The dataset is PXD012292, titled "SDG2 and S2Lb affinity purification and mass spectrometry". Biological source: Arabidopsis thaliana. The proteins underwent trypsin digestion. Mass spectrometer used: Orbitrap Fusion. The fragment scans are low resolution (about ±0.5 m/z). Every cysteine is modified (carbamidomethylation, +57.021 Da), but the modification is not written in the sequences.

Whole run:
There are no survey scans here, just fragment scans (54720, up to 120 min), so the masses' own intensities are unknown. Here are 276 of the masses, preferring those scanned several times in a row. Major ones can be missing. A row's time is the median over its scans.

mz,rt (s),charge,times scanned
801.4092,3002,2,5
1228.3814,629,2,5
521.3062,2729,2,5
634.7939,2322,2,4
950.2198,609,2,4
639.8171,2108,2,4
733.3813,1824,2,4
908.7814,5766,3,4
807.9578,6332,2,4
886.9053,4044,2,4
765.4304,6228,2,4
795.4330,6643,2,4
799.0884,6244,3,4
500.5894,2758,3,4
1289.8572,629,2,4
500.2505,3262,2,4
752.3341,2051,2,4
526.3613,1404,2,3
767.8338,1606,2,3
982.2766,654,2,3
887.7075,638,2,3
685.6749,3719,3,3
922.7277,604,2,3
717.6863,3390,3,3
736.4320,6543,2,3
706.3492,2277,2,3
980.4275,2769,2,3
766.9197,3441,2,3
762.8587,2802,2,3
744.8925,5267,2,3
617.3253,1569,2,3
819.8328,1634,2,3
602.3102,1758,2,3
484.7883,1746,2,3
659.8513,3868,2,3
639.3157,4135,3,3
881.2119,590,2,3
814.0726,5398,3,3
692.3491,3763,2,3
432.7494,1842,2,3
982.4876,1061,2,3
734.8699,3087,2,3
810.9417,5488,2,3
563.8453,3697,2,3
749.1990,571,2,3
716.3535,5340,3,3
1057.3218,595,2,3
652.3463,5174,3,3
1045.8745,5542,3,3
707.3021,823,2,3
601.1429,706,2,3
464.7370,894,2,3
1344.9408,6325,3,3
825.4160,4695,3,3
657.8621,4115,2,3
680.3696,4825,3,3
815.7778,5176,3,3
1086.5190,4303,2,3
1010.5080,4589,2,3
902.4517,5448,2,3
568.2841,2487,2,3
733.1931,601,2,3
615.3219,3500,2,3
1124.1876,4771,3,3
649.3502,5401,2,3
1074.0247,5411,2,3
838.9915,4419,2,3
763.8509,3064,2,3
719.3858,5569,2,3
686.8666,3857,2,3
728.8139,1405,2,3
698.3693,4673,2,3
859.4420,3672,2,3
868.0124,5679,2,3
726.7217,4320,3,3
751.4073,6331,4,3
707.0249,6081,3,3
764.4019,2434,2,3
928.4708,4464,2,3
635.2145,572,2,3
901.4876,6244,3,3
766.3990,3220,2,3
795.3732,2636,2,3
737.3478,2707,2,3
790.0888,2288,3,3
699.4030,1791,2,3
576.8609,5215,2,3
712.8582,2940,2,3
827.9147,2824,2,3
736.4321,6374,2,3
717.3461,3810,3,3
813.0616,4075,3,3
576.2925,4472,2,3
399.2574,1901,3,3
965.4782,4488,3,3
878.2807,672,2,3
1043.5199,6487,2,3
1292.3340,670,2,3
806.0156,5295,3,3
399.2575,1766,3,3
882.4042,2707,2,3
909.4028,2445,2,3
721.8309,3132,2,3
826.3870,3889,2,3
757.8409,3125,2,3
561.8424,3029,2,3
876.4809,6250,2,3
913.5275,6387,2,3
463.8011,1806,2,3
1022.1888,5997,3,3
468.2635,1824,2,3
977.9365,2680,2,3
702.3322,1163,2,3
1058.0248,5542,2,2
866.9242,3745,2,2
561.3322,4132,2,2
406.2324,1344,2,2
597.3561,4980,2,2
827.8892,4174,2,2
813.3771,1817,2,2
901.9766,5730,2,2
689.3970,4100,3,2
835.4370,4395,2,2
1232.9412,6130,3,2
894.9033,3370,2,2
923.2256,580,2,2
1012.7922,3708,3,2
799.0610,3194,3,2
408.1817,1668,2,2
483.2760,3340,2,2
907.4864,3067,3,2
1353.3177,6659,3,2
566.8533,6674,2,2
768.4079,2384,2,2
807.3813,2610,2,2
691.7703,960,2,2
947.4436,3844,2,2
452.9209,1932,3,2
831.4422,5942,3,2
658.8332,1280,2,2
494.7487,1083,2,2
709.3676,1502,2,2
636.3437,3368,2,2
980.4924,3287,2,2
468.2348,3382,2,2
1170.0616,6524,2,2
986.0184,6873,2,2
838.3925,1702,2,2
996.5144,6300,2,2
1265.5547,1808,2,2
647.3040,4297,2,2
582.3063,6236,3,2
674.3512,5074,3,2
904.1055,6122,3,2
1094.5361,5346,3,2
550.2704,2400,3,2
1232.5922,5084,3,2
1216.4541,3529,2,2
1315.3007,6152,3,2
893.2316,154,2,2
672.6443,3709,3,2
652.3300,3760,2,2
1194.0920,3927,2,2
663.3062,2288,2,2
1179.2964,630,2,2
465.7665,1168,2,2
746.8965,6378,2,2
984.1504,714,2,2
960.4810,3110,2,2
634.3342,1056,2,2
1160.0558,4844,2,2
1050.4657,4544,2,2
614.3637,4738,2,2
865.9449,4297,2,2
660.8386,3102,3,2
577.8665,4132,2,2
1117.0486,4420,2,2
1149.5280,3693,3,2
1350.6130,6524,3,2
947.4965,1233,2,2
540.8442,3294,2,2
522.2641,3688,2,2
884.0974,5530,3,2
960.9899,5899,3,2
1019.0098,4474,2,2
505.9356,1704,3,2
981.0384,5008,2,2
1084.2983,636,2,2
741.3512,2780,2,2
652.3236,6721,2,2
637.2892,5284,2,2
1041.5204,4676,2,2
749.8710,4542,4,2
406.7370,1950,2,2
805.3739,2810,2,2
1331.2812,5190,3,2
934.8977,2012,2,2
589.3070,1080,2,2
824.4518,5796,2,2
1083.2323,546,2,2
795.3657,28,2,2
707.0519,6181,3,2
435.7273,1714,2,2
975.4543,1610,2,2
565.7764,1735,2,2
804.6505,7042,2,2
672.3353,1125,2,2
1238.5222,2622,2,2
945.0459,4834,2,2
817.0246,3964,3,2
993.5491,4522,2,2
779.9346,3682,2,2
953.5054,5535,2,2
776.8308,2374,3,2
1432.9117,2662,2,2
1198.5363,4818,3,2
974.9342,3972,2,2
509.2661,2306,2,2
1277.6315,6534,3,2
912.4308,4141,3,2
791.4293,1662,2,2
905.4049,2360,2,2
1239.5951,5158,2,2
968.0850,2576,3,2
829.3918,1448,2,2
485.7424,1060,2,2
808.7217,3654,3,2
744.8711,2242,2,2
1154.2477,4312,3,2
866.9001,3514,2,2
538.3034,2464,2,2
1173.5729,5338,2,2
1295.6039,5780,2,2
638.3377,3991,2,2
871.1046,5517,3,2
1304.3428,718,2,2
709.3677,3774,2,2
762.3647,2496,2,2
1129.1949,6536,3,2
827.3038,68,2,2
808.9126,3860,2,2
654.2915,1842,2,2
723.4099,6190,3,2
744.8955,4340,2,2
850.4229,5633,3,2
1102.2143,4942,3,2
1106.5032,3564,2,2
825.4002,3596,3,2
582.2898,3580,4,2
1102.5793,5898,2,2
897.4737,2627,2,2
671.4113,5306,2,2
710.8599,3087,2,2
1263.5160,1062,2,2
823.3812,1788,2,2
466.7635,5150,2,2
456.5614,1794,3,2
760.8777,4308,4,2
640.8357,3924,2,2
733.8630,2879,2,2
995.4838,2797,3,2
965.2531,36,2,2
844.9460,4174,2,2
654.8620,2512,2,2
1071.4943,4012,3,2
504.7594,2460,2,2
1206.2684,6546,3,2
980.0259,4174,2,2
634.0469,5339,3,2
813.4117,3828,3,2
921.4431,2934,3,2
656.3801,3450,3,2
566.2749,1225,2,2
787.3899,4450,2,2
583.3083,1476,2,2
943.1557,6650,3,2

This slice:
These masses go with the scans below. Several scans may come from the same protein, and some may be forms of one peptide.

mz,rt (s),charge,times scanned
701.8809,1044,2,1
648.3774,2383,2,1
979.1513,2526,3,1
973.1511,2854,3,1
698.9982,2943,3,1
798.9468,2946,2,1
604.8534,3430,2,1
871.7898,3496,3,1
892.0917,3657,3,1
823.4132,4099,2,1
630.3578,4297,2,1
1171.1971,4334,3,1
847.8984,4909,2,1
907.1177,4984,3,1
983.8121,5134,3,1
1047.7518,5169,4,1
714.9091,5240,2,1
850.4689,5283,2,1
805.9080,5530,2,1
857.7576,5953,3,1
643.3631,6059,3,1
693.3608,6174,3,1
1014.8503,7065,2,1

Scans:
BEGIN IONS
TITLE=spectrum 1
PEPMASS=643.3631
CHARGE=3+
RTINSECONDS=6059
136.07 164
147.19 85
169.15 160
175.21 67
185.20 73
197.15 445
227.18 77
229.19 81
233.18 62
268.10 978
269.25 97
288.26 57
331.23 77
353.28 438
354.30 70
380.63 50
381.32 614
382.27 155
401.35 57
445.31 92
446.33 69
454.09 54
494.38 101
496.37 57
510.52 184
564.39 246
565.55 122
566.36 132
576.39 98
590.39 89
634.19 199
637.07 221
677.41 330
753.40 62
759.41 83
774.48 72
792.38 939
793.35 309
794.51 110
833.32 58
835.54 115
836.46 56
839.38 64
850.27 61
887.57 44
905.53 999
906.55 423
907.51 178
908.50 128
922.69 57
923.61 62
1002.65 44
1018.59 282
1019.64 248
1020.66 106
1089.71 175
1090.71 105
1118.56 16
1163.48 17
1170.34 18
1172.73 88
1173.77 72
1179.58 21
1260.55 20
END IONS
Assigned peaks:
136.07  Imm-Y
175.21  y1
229.19  b2
288.26  y2
401.35  y3
445.31  a4 or b8-H2O++
510.52  y9++
564.39  y4
565.55  y4 13C
637.07  prec-H2O+++
677.41  y5
835.54  y7
836.46  y7 13C
905.53  y8-NH3
906.55  y8-NH3 13C
922.69  y8
1002.65  y9-NH3
Interpretation: IDPFHALLPSSAIYLIR isolated at M+2
Estimated confidence: 90%
Runners-up: nothing close

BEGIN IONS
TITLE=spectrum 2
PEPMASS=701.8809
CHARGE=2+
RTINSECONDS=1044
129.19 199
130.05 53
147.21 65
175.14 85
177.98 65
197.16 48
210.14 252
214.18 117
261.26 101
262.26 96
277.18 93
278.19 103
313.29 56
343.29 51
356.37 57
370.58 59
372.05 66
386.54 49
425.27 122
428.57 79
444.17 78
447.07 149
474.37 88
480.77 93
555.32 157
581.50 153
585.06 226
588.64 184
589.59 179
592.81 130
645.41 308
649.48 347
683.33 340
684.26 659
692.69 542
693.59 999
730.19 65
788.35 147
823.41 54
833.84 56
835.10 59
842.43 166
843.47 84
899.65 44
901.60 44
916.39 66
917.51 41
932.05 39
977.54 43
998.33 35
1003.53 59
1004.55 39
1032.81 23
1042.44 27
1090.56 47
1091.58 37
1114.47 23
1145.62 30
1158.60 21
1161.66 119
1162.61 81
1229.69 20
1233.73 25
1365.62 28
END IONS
Assigned peaks:
129.19  y1-H2O
147.21  y1
214.18  a2
313.29  b3
581.50  y12++
692.69  prec-H2O++
788.35  y8
842.43  a9
916.39  y9
917.51  y9 13C
1003.53  y10
1004.55  y10 13C
1090.56  y11
1091.58  y11 13C
1161.66  y12
1162.61  y12 13C
Interpretation: QIASSKPTGSEGLK
Estimated confidence: 70%
Runners-up: nothing close

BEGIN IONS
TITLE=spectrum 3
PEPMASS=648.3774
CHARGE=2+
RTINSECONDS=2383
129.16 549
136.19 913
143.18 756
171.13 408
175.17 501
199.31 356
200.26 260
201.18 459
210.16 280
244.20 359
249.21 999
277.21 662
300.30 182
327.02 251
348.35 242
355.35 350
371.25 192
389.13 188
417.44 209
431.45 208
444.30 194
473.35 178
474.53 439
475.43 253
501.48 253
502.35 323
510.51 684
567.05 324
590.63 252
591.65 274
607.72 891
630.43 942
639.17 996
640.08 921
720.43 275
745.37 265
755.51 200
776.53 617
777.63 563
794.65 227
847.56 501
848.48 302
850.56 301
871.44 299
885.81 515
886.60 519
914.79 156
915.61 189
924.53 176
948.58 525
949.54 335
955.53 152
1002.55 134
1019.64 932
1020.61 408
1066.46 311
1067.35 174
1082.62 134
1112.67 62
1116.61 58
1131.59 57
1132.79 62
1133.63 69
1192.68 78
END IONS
Assigned peaks:
175.17  y1
249.21  a2
277.21  b2
348.35  b3
389.13  y6++
417.44  y3
501.48  y9-H2O++
502.35  b5-H2O
510.51  y9++
567.05  y10++
639.17  prec-H2O++
776.53  y6
847.56  y7
848.48  y7 13C
948.58  y8
949.54  y8 13C
1002.55  y9-NH3
1019.64  y9
1020.61  y9 13C
1132.79  y10
Interpretation: YLATAFIVNKR
Estimated confidence: 99%
Runners-up: nothing close

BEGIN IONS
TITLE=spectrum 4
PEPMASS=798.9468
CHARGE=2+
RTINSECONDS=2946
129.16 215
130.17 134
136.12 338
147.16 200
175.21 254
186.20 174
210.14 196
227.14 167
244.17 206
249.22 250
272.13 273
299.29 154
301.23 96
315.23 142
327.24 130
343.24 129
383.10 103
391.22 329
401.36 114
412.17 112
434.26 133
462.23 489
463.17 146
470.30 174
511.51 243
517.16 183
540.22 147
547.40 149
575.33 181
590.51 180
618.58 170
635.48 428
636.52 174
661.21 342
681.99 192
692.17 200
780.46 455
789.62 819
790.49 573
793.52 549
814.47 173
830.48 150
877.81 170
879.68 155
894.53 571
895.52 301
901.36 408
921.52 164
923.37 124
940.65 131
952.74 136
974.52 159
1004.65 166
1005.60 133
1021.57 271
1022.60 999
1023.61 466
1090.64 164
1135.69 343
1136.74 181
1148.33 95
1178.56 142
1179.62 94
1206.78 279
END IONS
Assigned peaks:
175.21  y1
249.22  a2
391.22  b3
401.36  y3
434.26  a4
462.23  b4
463.17  b4 13C
547.40  a5
575.33  b5
635.48  y5
636.52  y5 13C
661.21  y12++
789.62  prec-H2O++
793.52  y7
894.53  y8
895.52  y8 13C
1022.60  y9
1023.61  y9 13C
1135.69  y10
1136.74  y10 13C
1178.56  b11-H2O
1206.78  y11
Interpretation: YLNAIQTSAPHLLR
Estimated confidence: 99%
Runners-up: nothing close

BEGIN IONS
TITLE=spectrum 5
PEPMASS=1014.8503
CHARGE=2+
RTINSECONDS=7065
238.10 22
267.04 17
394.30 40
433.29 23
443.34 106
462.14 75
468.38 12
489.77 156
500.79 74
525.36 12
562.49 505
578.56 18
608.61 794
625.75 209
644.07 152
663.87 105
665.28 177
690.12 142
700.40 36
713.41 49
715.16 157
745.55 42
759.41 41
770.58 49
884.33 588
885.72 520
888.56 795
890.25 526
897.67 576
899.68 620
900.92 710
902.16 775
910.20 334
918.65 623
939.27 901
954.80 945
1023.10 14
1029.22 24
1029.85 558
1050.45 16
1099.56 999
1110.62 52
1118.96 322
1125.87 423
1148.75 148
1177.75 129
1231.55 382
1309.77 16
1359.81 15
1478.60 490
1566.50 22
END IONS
Assigned peaks: none
Interpretation: unidentified

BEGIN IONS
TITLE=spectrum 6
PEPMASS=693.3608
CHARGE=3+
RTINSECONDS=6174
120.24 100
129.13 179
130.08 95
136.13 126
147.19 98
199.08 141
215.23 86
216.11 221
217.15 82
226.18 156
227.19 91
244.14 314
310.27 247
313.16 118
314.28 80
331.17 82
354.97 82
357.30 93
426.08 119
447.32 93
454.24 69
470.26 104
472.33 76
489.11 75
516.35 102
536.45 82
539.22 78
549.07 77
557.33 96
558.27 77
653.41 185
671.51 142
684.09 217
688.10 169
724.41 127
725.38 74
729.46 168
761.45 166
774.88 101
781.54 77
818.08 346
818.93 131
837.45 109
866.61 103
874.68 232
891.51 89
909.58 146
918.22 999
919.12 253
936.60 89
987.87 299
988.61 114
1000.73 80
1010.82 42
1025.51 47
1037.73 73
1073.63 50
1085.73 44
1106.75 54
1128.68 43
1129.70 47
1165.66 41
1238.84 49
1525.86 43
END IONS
Assigned peaks:
129.13  y1-H2O
136.13  Imm-Y
147.19  y1
216.11  a2
226.18  b2-H2O
244.14  b2
310.27  y2
313.16  b3-H2O
331.17  b3
470.26  y12+++
557.33  b5
653.41  y5
671.51  b6
724.41  y6
725.38  y6 13C
761.45  y13++
818.08  y14++
837.45  y7
874.68  y15++
891.51  y8-NH3
918.22  y16++
1037.73  y9
1165.66  y10
Interpretation: NESLINELKEALADLDYK
Estimated confidence: 99%
Runners-up: nothing close

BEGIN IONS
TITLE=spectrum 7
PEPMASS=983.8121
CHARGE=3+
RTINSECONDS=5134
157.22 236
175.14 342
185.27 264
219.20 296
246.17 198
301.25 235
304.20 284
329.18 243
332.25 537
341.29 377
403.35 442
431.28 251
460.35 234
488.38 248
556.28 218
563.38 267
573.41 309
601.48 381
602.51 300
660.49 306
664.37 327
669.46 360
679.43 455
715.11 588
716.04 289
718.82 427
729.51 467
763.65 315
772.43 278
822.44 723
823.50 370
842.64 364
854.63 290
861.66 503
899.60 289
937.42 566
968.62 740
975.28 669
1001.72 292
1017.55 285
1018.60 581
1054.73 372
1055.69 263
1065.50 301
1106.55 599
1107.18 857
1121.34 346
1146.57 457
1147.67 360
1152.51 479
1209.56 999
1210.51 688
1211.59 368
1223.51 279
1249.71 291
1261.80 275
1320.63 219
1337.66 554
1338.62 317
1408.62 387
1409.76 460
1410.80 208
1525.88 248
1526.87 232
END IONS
Assigned peaks:
157.22  y1-H2O
175.14  y1
219.20  b2
301.25  b6++
304.20  y2
332.25  b3
403.35  y3
431.28  b4
460.35  a5
488.38  b5
563.38  y4
601.48  b6
664.37  y5
669.46  y12++
679.43  b14++
715.11  b15++
729.51  b8
822.44  y7
823.50  y7 13C
842.64  b9
899.60  b10
937.42  y8
1054.73  y20++
1065.50  y9
1146.57  y22++ or b12
1152.51  y10
1209.56  y11
1210.51  y11 13C
1320.63  y12-NH3
1337.66  y12
1338.62  y12 13C
1408.62  y13
Interpretation: FALVGIGAIGCSPNALAQGSQDGTTCVER
Estimated confidence: 99%
Runners-up: nothing close

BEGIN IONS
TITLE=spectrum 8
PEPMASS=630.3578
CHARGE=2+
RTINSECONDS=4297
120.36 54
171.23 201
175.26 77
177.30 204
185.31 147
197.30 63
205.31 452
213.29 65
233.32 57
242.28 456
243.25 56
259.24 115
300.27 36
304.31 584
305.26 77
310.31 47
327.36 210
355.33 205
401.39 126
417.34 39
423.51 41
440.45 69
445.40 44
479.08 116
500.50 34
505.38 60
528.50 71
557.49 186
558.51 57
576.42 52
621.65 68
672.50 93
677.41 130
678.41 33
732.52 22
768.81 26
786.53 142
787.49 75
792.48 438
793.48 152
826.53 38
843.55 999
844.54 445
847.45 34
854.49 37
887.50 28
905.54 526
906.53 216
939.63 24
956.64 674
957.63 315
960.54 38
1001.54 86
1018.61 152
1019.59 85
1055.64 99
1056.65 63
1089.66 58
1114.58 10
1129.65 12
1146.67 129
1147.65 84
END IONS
Assigned peaks:
175.26  y1
177.30  a2
205.31  b2
304.31  b3
401.39  y3
417.34  b4
479.08  y9++
500.50  y4
528.50  y10++
557.49  y5
558.51  y5 13C
621.65  prec-H2O++
672.50  y6
732.52  a8
786.53  y7
787.49  y7 13C
826.53  y8-NH3
843.55  y8
844.54  y8 13C
939.63  y9-NH3
956.64  y9
957.63  y9 13C
1055.64  y10
1056.65  y10 13C
Interpretation: GFVLGNDGVLLR
Estimated confidence: 98%
Runners-up: nothing close

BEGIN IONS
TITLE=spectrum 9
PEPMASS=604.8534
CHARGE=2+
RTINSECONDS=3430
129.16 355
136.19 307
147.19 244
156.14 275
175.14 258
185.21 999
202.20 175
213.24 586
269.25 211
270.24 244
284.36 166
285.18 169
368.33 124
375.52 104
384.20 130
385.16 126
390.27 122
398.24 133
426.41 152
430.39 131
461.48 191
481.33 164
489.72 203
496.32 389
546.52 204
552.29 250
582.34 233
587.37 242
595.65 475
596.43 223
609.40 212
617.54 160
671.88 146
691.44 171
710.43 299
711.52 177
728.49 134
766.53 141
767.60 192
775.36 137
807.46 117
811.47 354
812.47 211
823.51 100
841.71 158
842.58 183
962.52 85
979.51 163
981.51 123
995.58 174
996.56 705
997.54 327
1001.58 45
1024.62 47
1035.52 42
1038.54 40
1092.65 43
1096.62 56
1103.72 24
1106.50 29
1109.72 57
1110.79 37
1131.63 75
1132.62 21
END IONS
Assigned peaks:
156.14  y1
185.21  a2
213.24  b2
269.25  y2
270.24  b3
368.33  y3
398.24  b4
481.33  b5-H2O
496.32  y5
582.34  b6-H2O
595.65  prec-H2O++
609.40  y6
710.43  y7
711.52  y7 13C
811.47  y8
812.47  y8 13C
823.51  b9-H2O
979.51  y10-NH3
996.56  y10
997.54  y10 13C
1035.52  b11-H2O
1092.65  y11-NH3
1109.72  y11
1110.79  y11 13C
Interpretation: VLGQTTIGAVLH
Estimated confidence: 99%
Runners-up: nothing close

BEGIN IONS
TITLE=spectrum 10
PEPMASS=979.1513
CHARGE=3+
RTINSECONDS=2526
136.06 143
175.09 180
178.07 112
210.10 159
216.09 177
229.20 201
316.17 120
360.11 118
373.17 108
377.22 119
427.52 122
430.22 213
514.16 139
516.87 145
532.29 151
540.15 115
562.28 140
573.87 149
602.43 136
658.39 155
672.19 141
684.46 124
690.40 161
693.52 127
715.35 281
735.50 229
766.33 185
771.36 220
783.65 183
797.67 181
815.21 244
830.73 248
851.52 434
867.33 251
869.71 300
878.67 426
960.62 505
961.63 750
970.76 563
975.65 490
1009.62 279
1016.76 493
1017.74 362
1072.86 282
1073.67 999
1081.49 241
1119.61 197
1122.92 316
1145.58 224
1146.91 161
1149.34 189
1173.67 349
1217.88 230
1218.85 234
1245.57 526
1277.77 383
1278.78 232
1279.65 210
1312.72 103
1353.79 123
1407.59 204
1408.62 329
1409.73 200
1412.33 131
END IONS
Assigned peaks:
229.20  b2
316.17  b3
427.52  y7++
514.16  b5-H2O or y13-H2O+++
532.29  b5
672.19  b7-H2O or y17-H2O+++
690.40  b7
715.35  y12++
771.36  b8-H2O
878.67  y15++
1016.76  y17++
1072.86  y18++
1119.61  y9
1122.92  y19++
1218.85  y10
1245.57  y22++
Interpretation: IDSESGTVIM(+15.99)EPTQPNVHEQLINHTK isolated at M+2
Estimated confidence: 90%
Runners-up: IDSESGTVIM(+15.99)EPTQ(+0.98)PNVHEQLINHTK isolated at M+1, probability 5%

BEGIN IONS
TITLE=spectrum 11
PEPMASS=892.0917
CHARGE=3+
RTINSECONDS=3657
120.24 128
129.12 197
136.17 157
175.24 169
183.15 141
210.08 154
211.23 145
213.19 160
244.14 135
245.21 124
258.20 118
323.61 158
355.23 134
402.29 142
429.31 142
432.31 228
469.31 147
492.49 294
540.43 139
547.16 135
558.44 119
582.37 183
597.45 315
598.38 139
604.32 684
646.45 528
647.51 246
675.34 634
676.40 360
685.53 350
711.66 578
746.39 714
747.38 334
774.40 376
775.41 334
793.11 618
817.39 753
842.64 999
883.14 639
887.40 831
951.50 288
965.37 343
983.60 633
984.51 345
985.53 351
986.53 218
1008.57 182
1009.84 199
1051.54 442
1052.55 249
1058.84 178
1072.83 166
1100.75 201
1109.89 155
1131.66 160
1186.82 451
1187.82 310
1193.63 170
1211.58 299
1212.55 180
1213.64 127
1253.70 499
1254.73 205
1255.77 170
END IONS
Assigned peaks:
120.24  Imm-F
175.24  y1
429.31  a5
432.31  y3
547.16  y4
558.44  b6
604.32  y5
675.34  y6
676.40  y6 13C
711.66  y13++
746.39  y7
747.38  y7 13C
817.39  y8
965.37  b18++
1009.84  y18++
1051.54  y10
1052.55  y10 13C
1100.75  y20-H2O++
1109.89  y20++
1186.82  y22++
1211.58  y11
1212.55  y11 13C
1253.70  b12
1254.73  b12 13C
Interpretation: TSNPGTVKPEELPICSFAAAGDCPR
Estimated confidence: 99%
Runners-up: nothing close

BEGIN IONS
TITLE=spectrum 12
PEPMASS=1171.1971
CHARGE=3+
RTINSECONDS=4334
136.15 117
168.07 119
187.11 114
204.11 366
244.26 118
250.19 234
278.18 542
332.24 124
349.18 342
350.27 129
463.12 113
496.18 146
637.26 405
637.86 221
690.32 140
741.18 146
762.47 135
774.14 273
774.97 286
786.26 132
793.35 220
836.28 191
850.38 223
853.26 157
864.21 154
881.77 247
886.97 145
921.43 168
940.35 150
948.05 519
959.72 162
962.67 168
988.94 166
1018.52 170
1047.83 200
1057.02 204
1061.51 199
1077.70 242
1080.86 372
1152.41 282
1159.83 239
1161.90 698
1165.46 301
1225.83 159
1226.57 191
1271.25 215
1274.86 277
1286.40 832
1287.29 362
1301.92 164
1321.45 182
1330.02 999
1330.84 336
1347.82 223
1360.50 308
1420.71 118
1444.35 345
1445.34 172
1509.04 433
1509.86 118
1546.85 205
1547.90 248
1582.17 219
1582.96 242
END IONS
Assigned peaks:
136.15  Imm-Y
244.26  y2
250.19  a2
278.18  b2
349.18  b3
496.18  b4
762.47  y7
836.28  b7-NH3
853.26  b7
886.97  y24+++
921.43  b16++
940.35  b8
1061.51  y10
1225.83  b21++
1286.40  y23++
1330.02  y24++
Interpretation: NYAFEDISPEETTKESPFSNYAEVSETNSPK isolated at M+1
Estimated confidence: 75%
Runners-up: NYAFEDISPEETTKESPFSN(+0.98)YAEVSETNSPK, probability 10%

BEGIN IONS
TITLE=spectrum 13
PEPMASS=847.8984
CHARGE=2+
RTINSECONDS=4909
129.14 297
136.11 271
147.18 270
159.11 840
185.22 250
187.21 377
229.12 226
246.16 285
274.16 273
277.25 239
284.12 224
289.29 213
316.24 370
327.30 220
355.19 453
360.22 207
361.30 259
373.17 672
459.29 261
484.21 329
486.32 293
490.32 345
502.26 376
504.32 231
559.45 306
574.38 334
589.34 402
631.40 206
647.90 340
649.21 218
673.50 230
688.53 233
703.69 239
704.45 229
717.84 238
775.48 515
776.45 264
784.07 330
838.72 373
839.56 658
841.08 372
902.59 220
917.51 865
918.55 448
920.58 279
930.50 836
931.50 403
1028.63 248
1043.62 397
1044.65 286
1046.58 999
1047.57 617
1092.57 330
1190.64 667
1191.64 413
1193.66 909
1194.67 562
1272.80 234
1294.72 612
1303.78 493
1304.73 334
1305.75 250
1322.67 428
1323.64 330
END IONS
Assigned peaks:
129.14  y1-H2O
147.18  y1
187.21  b2
229.12  y2-NH3
246.16  y2
355.19  b3-H2O
361.30  y3
373.17  b3
459.29  y9++
484.21  b4-H2O
490.32  y4
502.26  b4
589.34  y5
631.40  b5-H2O
649.21  b5
688.53  y6
775.48  y7
776.45  y7 13C
838.72  prec-H2O++
917.51  y9
918.55  y9 13C
1028.63  y10-H2O
1046.58  y10
1047.57  y10 13C
1193.66  y11
1194.67  y11 13C
1322.67  y12
1323.64  y12 13C
Interpretation: EGWEFEAASVVEDVK
Estimated confidence: 99%
Runners-up: nothing close

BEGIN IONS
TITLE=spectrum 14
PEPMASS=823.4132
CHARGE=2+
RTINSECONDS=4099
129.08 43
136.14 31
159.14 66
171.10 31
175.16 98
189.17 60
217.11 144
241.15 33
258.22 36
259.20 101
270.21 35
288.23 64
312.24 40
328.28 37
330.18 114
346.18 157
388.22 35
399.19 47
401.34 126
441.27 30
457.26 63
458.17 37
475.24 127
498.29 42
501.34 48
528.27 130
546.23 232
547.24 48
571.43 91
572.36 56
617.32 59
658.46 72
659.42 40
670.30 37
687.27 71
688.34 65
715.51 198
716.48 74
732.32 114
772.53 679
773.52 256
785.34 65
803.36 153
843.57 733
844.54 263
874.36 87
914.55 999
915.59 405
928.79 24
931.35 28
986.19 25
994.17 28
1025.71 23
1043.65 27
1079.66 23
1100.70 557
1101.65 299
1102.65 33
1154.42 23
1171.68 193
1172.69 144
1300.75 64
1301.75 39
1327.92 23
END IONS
Assigned peaks:
159.14  Imm-W
175.16  y1
189.17  a2
217.11  b2
270.21  y2-H2O
288.23  y2
328.28  b3-H2O
346.18  b3
401.34  y3
457.26  b4-H2O
475.24  b4
528.27  b5-H2O
546.23  b5
547.24  b5 13C
571.43  y5
658.46  y6
659.42  y6 13C
715.51  y7
716.48  y7 13C
732.32  b6
772.53  y8
773.52  y8 13C
785.34  b7-H2O
803.36  b7
843.57  y9
844.54  y9 13C
874.36  b8
914.55  y10
915.59  y10 13C
931.35  b9
1100.70  y11
1101.65  y11 13C
1171.68  y12
1172.69  y12 13C
1300.75  y13
1301.75  y13 13C
Interpretation: SEEEAWAAGGSGILLR
Estimated confidence: 99%
Runners-up: nothing close

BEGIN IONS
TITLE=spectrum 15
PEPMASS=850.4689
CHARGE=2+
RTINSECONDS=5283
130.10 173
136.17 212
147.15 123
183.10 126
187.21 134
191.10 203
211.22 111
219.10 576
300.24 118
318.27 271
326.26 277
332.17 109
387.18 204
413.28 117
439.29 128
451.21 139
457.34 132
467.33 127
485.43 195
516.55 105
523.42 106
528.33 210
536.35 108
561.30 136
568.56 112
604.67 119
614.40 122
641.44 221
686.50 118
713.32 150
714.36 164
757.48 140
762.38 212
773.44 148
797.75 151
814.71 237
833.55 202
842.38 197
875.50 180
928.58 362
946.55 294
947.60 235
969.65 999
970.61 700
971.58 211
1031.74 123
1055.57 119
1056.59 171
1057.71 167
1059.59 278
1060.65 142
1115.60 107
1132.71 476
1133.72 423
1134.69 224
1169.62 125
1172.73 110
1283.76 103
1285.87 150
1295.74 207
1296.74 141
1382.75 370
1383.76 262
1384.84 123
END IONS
Assigned peaks:
130.10  y1-NH3
136.17  Imm-Y
147.15  y1
191.10  a2
219.10  b2
300.24  b3-H2O
318.27  b3
387.18  b4-H2O
457.34  y4-NH3
485.43  y9++
561.30  y5
713.32  b6-H2O
773.44  y7
969.65  y9
970.61  y9 13C
1132.71  y10
1133.72  y10 13C
1295.74  y11
1296.74  y11 13C
1382.75  y12
1383.76  y12 13C
Interpretation: AFVSYYPVVISEVVK
Estimated confidence: 99%
Runners-up: nothing close

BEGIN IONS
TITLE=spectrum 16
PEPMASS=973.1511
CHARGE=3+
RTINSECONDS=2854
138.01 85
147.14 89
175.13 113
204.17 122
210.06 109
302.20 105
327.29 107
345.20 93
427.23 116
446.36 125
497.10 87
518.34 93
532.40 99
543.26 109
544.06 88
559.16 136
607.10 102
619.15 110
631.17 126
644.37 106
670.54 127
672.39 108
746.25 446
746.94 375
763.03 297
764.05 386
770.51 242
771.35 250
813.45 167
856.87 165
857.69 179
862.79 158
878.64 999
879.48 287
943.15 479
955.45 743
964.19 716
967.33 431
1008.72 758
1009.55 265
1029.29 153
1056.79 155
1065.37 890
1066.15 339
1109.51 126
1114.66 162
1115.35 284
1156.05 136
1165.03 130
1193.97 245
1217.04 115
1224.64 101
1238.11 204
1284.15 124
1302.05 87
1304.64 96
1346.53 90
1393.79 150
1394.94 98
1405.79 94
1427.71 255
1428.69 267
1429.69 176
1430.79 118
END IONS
Assigned peaks:
147.14  y1
427.23  b4-H2O or y7++
532.40  b5
770.51  y13-H2O++
771.35  b8-H2O or y20-H2O+++
878.64  y15++
943.15  y16++
967.33  prec-H2O+++
1008.72  y17++
1065.37  y18++
1114.66  y19++
1165.03  y20++
1193.97  y21++
1302.05  y23++
1393.79  y25-H2O++
Interpretation: IDSESGTVIMEPTQPNVHEQLINHTK
Estimated confidence: 90%
Runners-up: nothing close

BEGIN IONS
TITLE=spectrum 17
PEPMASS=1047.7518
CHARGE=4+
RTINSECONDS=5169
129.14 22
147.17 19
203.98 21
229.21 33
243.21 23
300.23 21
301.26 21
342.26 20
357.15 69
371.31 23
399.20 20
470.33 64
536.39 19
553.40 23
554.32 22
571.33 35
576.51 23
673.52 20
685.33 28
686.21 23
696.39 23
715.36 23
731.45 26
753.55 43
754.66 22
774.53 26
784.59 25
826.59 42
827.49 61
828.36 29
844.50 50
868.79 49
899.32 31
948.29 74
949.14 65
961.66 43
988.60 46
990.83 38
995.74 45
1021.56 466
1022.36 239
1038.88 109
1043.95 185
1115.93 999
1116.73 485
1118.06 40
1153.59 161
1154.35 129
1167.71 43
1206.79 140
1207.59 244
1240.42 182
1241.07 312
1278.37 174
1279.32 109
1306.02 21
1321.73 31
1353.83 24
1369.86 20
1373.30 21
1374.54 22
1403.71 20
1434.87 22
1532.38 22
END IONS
Assigned peaks:
129.14  y1-H2O
147.17  y1
229.21  b3
357.15  b4
470.33  b5
553.40  b6-H2O
571.33  b6
576.51  y12++
731.45  b7
826.59  b8-H2O
844.50  b8
1021.56  y27+++
1115.93  y30+++
1153.59  y31+++ or y21-H2O++
1206.79  y32+++ or b12-H2O
1207.59  b12-NH3
1241.07  y22++
1278.37  y34+++
1321.73  b13
1369.86  y14
Interpretation: NGGQLTCLPGEPPCLNRDEYVFWDAFHPSAAANTAIAK
Estimated confidence: 90%
Runners-up: nothing close

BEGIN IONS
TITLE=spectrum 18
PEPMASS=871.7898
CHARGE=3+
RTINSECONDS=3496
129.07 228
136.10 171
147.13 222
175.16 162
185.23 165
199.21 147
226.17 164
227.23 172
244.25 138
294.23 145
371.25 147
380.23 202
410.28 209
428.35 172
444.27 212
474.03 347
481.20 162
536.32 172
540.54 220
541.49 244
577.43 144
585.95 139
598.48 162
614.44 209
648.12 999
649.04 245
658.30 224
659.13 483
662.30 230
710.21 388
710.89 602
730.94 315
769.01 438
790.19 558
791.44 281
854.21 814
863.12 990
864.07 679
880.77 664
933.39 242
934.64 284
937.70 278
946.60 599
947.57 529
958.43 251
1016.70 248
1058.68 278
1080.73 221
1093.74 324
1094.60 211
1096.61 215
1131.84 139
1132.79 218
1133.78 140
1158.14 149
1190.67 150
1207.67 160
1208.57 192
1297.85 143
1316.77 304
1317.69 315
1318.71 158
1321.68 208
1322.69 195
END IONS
Assigned peaks:
129.07  y1-H2O
147.13  y1
410.28  b4-H2O
428.35  b4
474.03  y9++
481.20  b5-H2O
659.13  y13++
880.77  y17++
946.60  y9
1093.74  y21++
1096.61  b22-H2O++
1132.79  y11
1133.78  y11 13C
1208.57  b11-H2O
1297.85  b12
1316.77  y13
1317.69  y13 13C
Interpretation: EGLQANQLPQFAPSSVPASSTVEKK
Estimated confidence: 90%
Runners-up: nothing close

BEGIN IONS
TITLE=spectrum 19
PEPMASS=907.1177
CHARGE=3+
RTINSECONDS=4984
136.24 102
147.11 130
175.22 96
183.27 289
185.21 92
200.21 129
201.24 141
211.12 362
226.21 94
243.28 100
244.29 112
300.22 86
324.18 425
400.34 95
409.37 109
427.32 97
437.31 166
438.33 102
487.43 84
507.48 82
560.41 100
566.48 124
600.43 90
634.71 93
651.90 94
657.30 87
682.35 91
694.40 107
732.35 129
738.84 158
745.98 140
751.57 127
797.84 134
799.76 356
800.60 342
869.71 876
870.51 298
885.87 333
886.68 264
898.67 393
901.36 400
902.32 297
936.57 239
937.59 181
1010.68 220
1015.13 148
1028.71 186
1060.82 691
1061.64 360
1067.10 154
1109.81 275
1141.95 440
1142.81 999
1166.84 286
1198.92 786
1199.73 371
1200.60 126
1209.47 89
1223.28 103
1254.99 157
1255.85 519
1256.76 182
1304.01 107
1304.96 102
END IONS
Assigned peaks:
136.24  Imm-Y
175.22  y1
183.27  a2
211.12  b2
324.18  b3
437.31  b4
566.48  y9++
600.43  b5
751.57  y12++
799.76  y13++ or y19+++
869.71  y21+++
901.36  prec-H2O+++
936.57  y15++
1060.82  y17++
1141.95  y18++
1198.92  y19++
1254.99  y20++
1304.01  y21++
Interpretation: LPILYTM(+15.99)SWPDRVPCSEVTWPR
Estimated confidence: 99%
Runners-up: nothing close

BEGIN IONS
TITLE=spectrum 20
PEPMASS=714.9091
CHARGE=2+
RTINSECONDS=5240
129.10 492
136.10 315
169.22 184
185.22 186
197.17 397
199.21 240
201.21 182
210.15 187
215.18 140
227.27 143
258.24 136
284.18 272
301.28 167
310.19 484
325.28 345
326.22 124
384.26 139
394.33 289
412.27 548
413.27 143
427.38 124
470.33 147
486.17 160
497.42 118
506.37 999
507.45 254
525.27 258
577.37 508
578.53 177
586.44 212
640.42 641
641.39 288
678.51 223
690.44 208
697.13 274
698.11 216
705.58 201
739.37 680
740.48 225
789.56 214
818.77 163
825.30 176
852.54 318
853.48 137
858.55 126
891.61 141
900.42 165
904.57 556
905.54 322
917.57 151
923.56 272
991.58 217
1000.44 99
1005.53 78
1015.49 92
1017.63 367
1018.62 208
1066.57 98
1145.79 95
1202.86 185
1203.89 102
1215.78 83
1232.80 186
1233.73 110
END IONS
Assigned peaks:
136.10  Imm-Y
169.22  a2
197.17  b2
284.18  b3
310.19  y2
384.26  a4
394.33  b4-H2O
412.27  b4
413.27  b4 13C
497.42  a5
506.37  y4
507.45  y4 13C
525.27  b5
577.37  y5
578.53  y5 13C
640.42  b6
641.39  b6 13C
690.44  y6
739.37  b7
740.48  b7 13C
789.56  y7
852.54  b8
853.48  b8 13C
904.57  y8
905.54  y8 13C
923.56  b9
1017.63  y9
1018.62  y9 13C
1145.79  y10
1232.80  y11
1233.73  y11 13C
Interpretation: (+26.02)-LGSQLDVLAPVKY
Estimated confidence: 85%
Runners-up: nothing close

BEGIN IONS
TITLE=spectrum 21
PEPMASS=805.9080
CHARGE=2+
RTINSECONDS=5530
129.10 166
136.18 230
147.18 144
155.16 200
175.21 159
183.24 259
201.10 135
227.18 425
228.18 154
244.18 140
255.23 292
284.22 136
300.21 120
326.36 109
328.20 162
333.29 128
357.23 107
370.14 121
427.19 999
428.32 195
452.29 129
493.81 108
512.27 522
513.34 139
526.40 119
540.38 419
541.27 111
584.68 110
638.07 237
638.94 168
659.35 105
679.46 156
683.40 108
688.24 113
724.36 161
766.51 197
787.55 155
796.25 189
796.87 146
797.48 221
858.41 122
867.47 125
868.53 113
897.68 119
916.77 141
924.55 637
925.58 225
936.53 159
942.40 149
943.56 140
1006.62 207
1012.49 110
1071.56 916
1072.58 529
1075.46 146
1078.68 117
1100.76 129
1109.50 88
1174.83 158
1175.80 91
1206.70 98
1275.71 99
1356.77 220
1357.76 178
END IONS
Assigned peaks:
129.10  y1-H2O
147.18  y1
227.18  a2
255.23  b2
370.14  b3
427.19  b4
428.32  b4 13C
452.29  y4
512.27  a5
540.38  b5
541.27  b5 13C
659.35  a6
679.46  y7
766.51  y8
796.87  prec-H2O++
867.47  y9
924.55  y10
925.58  y10 13C
1071.56  y11
1072.58  y11 13C
1356.77  y14
1357.76  y14 13C
Interpretation: (+26.02)-VEDGIFGTSGGIGFTK
Estimated confidence: 85%
Runners-up: nothing close

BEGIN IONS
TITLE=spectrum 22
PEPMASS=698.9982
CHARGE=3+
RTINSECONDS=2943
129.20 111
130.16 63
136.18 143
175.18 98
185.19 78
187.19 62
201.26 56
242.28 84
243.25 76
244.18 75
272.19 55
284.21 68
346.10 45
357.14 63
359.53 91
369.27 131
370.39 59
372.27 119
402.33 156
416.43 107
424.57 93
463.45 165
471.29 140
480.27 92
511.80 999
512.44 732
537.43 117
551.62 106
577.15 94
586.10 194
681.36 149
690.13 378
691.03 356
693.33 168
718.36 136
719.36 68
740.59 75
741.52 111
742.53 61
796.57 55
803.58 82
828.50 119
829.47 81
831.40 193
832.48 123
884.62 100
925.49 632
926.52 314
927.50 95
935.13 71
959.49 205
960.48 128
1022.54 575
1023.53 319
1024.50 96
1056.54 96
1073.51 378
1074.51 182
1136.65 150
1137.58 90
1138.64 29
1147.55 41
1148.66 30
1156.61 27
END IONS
Assigned peaks:
136.18  Imm-Y
175.18  y1
372.27  b3
416.43  b7++
463.45  y8++
471.29  b4
480.27  b8++
511.80  y9++
537.43  b9++
586.10  b10++
693.33  prec-H2O+++
718.36  b6
719.36  b6 13C
741.52  y6
742.53  y6 13C
828.50  y7
829.47  y7 13C
831.40  b7
832.48  b7 13C
925.49  y8
926.52  y8 13C
959.49  b8
960.48  b8 13C
1022.54  y9
1023.53  y9 13C
1056.54  b9-NH3
1073.51  b9
1074.51  b9 13C
1136.65  y10
1137.58  y10 13C
Interpretation: YAHVSCLQNPPSGNFFTR
Estimated confidence: 99%
Runners-up: nothing close

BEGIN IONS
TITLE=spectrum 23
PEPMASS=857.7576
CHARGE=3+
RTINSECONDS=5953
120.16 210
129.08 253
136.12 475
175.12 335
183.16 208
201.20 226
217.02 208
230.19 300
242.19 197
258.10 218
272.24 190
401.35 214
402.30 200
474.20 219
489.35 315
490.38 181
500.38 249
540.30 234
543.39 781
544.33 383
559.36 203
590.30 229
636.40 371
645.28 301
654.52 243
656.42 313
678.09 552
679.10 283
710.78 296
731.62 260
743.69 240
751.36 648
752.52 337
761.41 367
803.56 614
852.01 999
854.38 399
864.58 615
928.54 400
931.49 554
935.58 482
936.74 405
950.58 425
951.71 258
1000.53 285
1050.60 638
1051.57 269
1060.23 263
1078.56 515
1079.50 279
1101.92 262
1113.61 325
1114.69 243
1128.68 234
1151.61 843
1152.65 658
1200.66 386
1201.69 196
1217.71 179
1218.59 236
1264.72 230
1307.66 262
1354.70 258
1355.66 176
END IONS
Assigned peaks:
120.16  Imm-F
175.12  y1
402.30  y3
489.35  y4
590.30  b10++
636.40  y5
654.52  b11++
710.78  b12++
751.36  y6
752.52  y6 13C
761.41  b13++
852.01  prec-H2O+++
854.38  b15++
864.58  y7
931.49  b8
935.58  y8
1050.60  y9
1051.57  y9 13C
1078.56  b9
1079.50  b9 13C
1151.61  y10
1152.65  y10 13C
1264.72  y11
1307.66  b11
Interpretation: KNEEETSLFTQLTDALDFSQVR
Estimated confidence: 99%
Runners-up: nothing close

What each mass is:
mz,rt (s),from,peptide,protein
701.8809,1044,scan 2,QIASSKPTGSEGLK (uncertain),"CYP73A5, if the peptide is right"
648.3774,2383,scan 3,YLATAFIVNKR,TIF3E1
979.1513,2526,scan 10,IDSESGTVIM(+15.99)EPTQPNVHEQLINHTK isolated at M+2,TIF3E1
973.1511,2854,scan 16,IDSESGTVIMEPTQPNVHEQLINHTK,TIF3E1
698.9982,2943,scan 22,YAHVSCLQNPPSGNFFTR,GATA-type transcription activator N-terminal domain-containing protein (A0A384KZA2)
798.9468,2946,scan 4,YLNAIQTSAPHLLR,TIF3E1
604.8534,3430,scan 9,VLGQTTIGAVLH,PRT6
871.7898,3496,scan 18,EGLQANQLPQFAPSSVPASSTVEKK,a variant or close relative of IMPA2
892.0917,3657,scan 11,TSNPGTVKPEELPICSFAAAGDCPR,At3g63550
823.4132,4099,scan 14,SEEEAWAAGGSGILLR,HCF136
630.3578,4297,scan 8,GFVLGNDGVLLR,HCF136
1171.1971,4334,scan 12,NYAFEDISPEETTKESPFSNYAEVSETNSPK isolated at M+1 (uncertain),TIC40
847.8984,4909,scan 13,EGWEFEAASVVEDVK,CYP73A5
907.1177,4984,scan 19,LPILYTM(+15.99)SWPDRVPCSEVTWPR,DXR
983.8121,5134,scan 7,FALVGIGAIGCSPNALAQGSQDGTTCVER,At1g29660
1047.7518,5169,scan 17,NGGQLTCLPGEPPCLNRDEYVFWDAFHPSAAANTAIAK,At1g29660
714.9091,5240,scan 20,(+26.02)-LGSQLDVLAPVKY,RPL13AA (or a close relative)
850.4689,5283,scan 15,AFVSYYPVVISEVVK,PRT6
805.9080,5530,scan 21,(+26.02)-VEDGIFGTSGGIGFTK,PSBS
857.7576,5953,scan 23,KNEEETSLFTQLTDALDFSQVR,GATA-type transcription activator N-terminal domain-containing protein (A0A384KZA2)
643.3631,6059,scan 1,IDPFHALLPSSAIYLIR isolated at M+2,PRT6
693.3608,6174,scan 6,NESLINELKEALADLDYK,DXR
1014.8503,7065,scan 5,unlabelled,-

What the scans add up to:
- Scans 1, 9 and 15: 3 peptides of E3 ubiquitin-protein ligase PRT6 (PRT6, F4KCC2). These scans cover residues 317-331, 543-559 and 1995-2006 of its 2006 residues.
- Scans 3, 4, 10 and 16: 3 peptides of Eukaryotic translation initiation factor 3 subunit E (TIF3E1, Q9C5Z3). These scans cover residues 243-267 and 393-418 of its 441 residues.
- Scans 6 and 19: 2 peptides of 1-deoxy-D-xylulose 5-phosphate reductoisomerase, chloroplastic (DXR, Q9XFS9). These scans cover residues 137-154 and 347-368 of its 477 residues.
- Scans 7 and 17: 2 peptides of GDSL esterase/lipase At1g29660 (At1g29660, Q9C7N5). These scans cover residues 215-243 and 305-342 of its 364 residues.
- Scans 8 and 14: 2 peptides of Photosystem II stability/assembly factor HCF136, chloroplastic (HCF136, O82660). These scans cover residues 342-357 and 389-400 of its 403 residues.
- Scans 22 and 23: 2 peptides of GATA-type transcription activator N-terminal domain-containing protein (At3g56290, A0A384KZA2). These scans cover residues 50-71 and 152-169 of its 173 residues.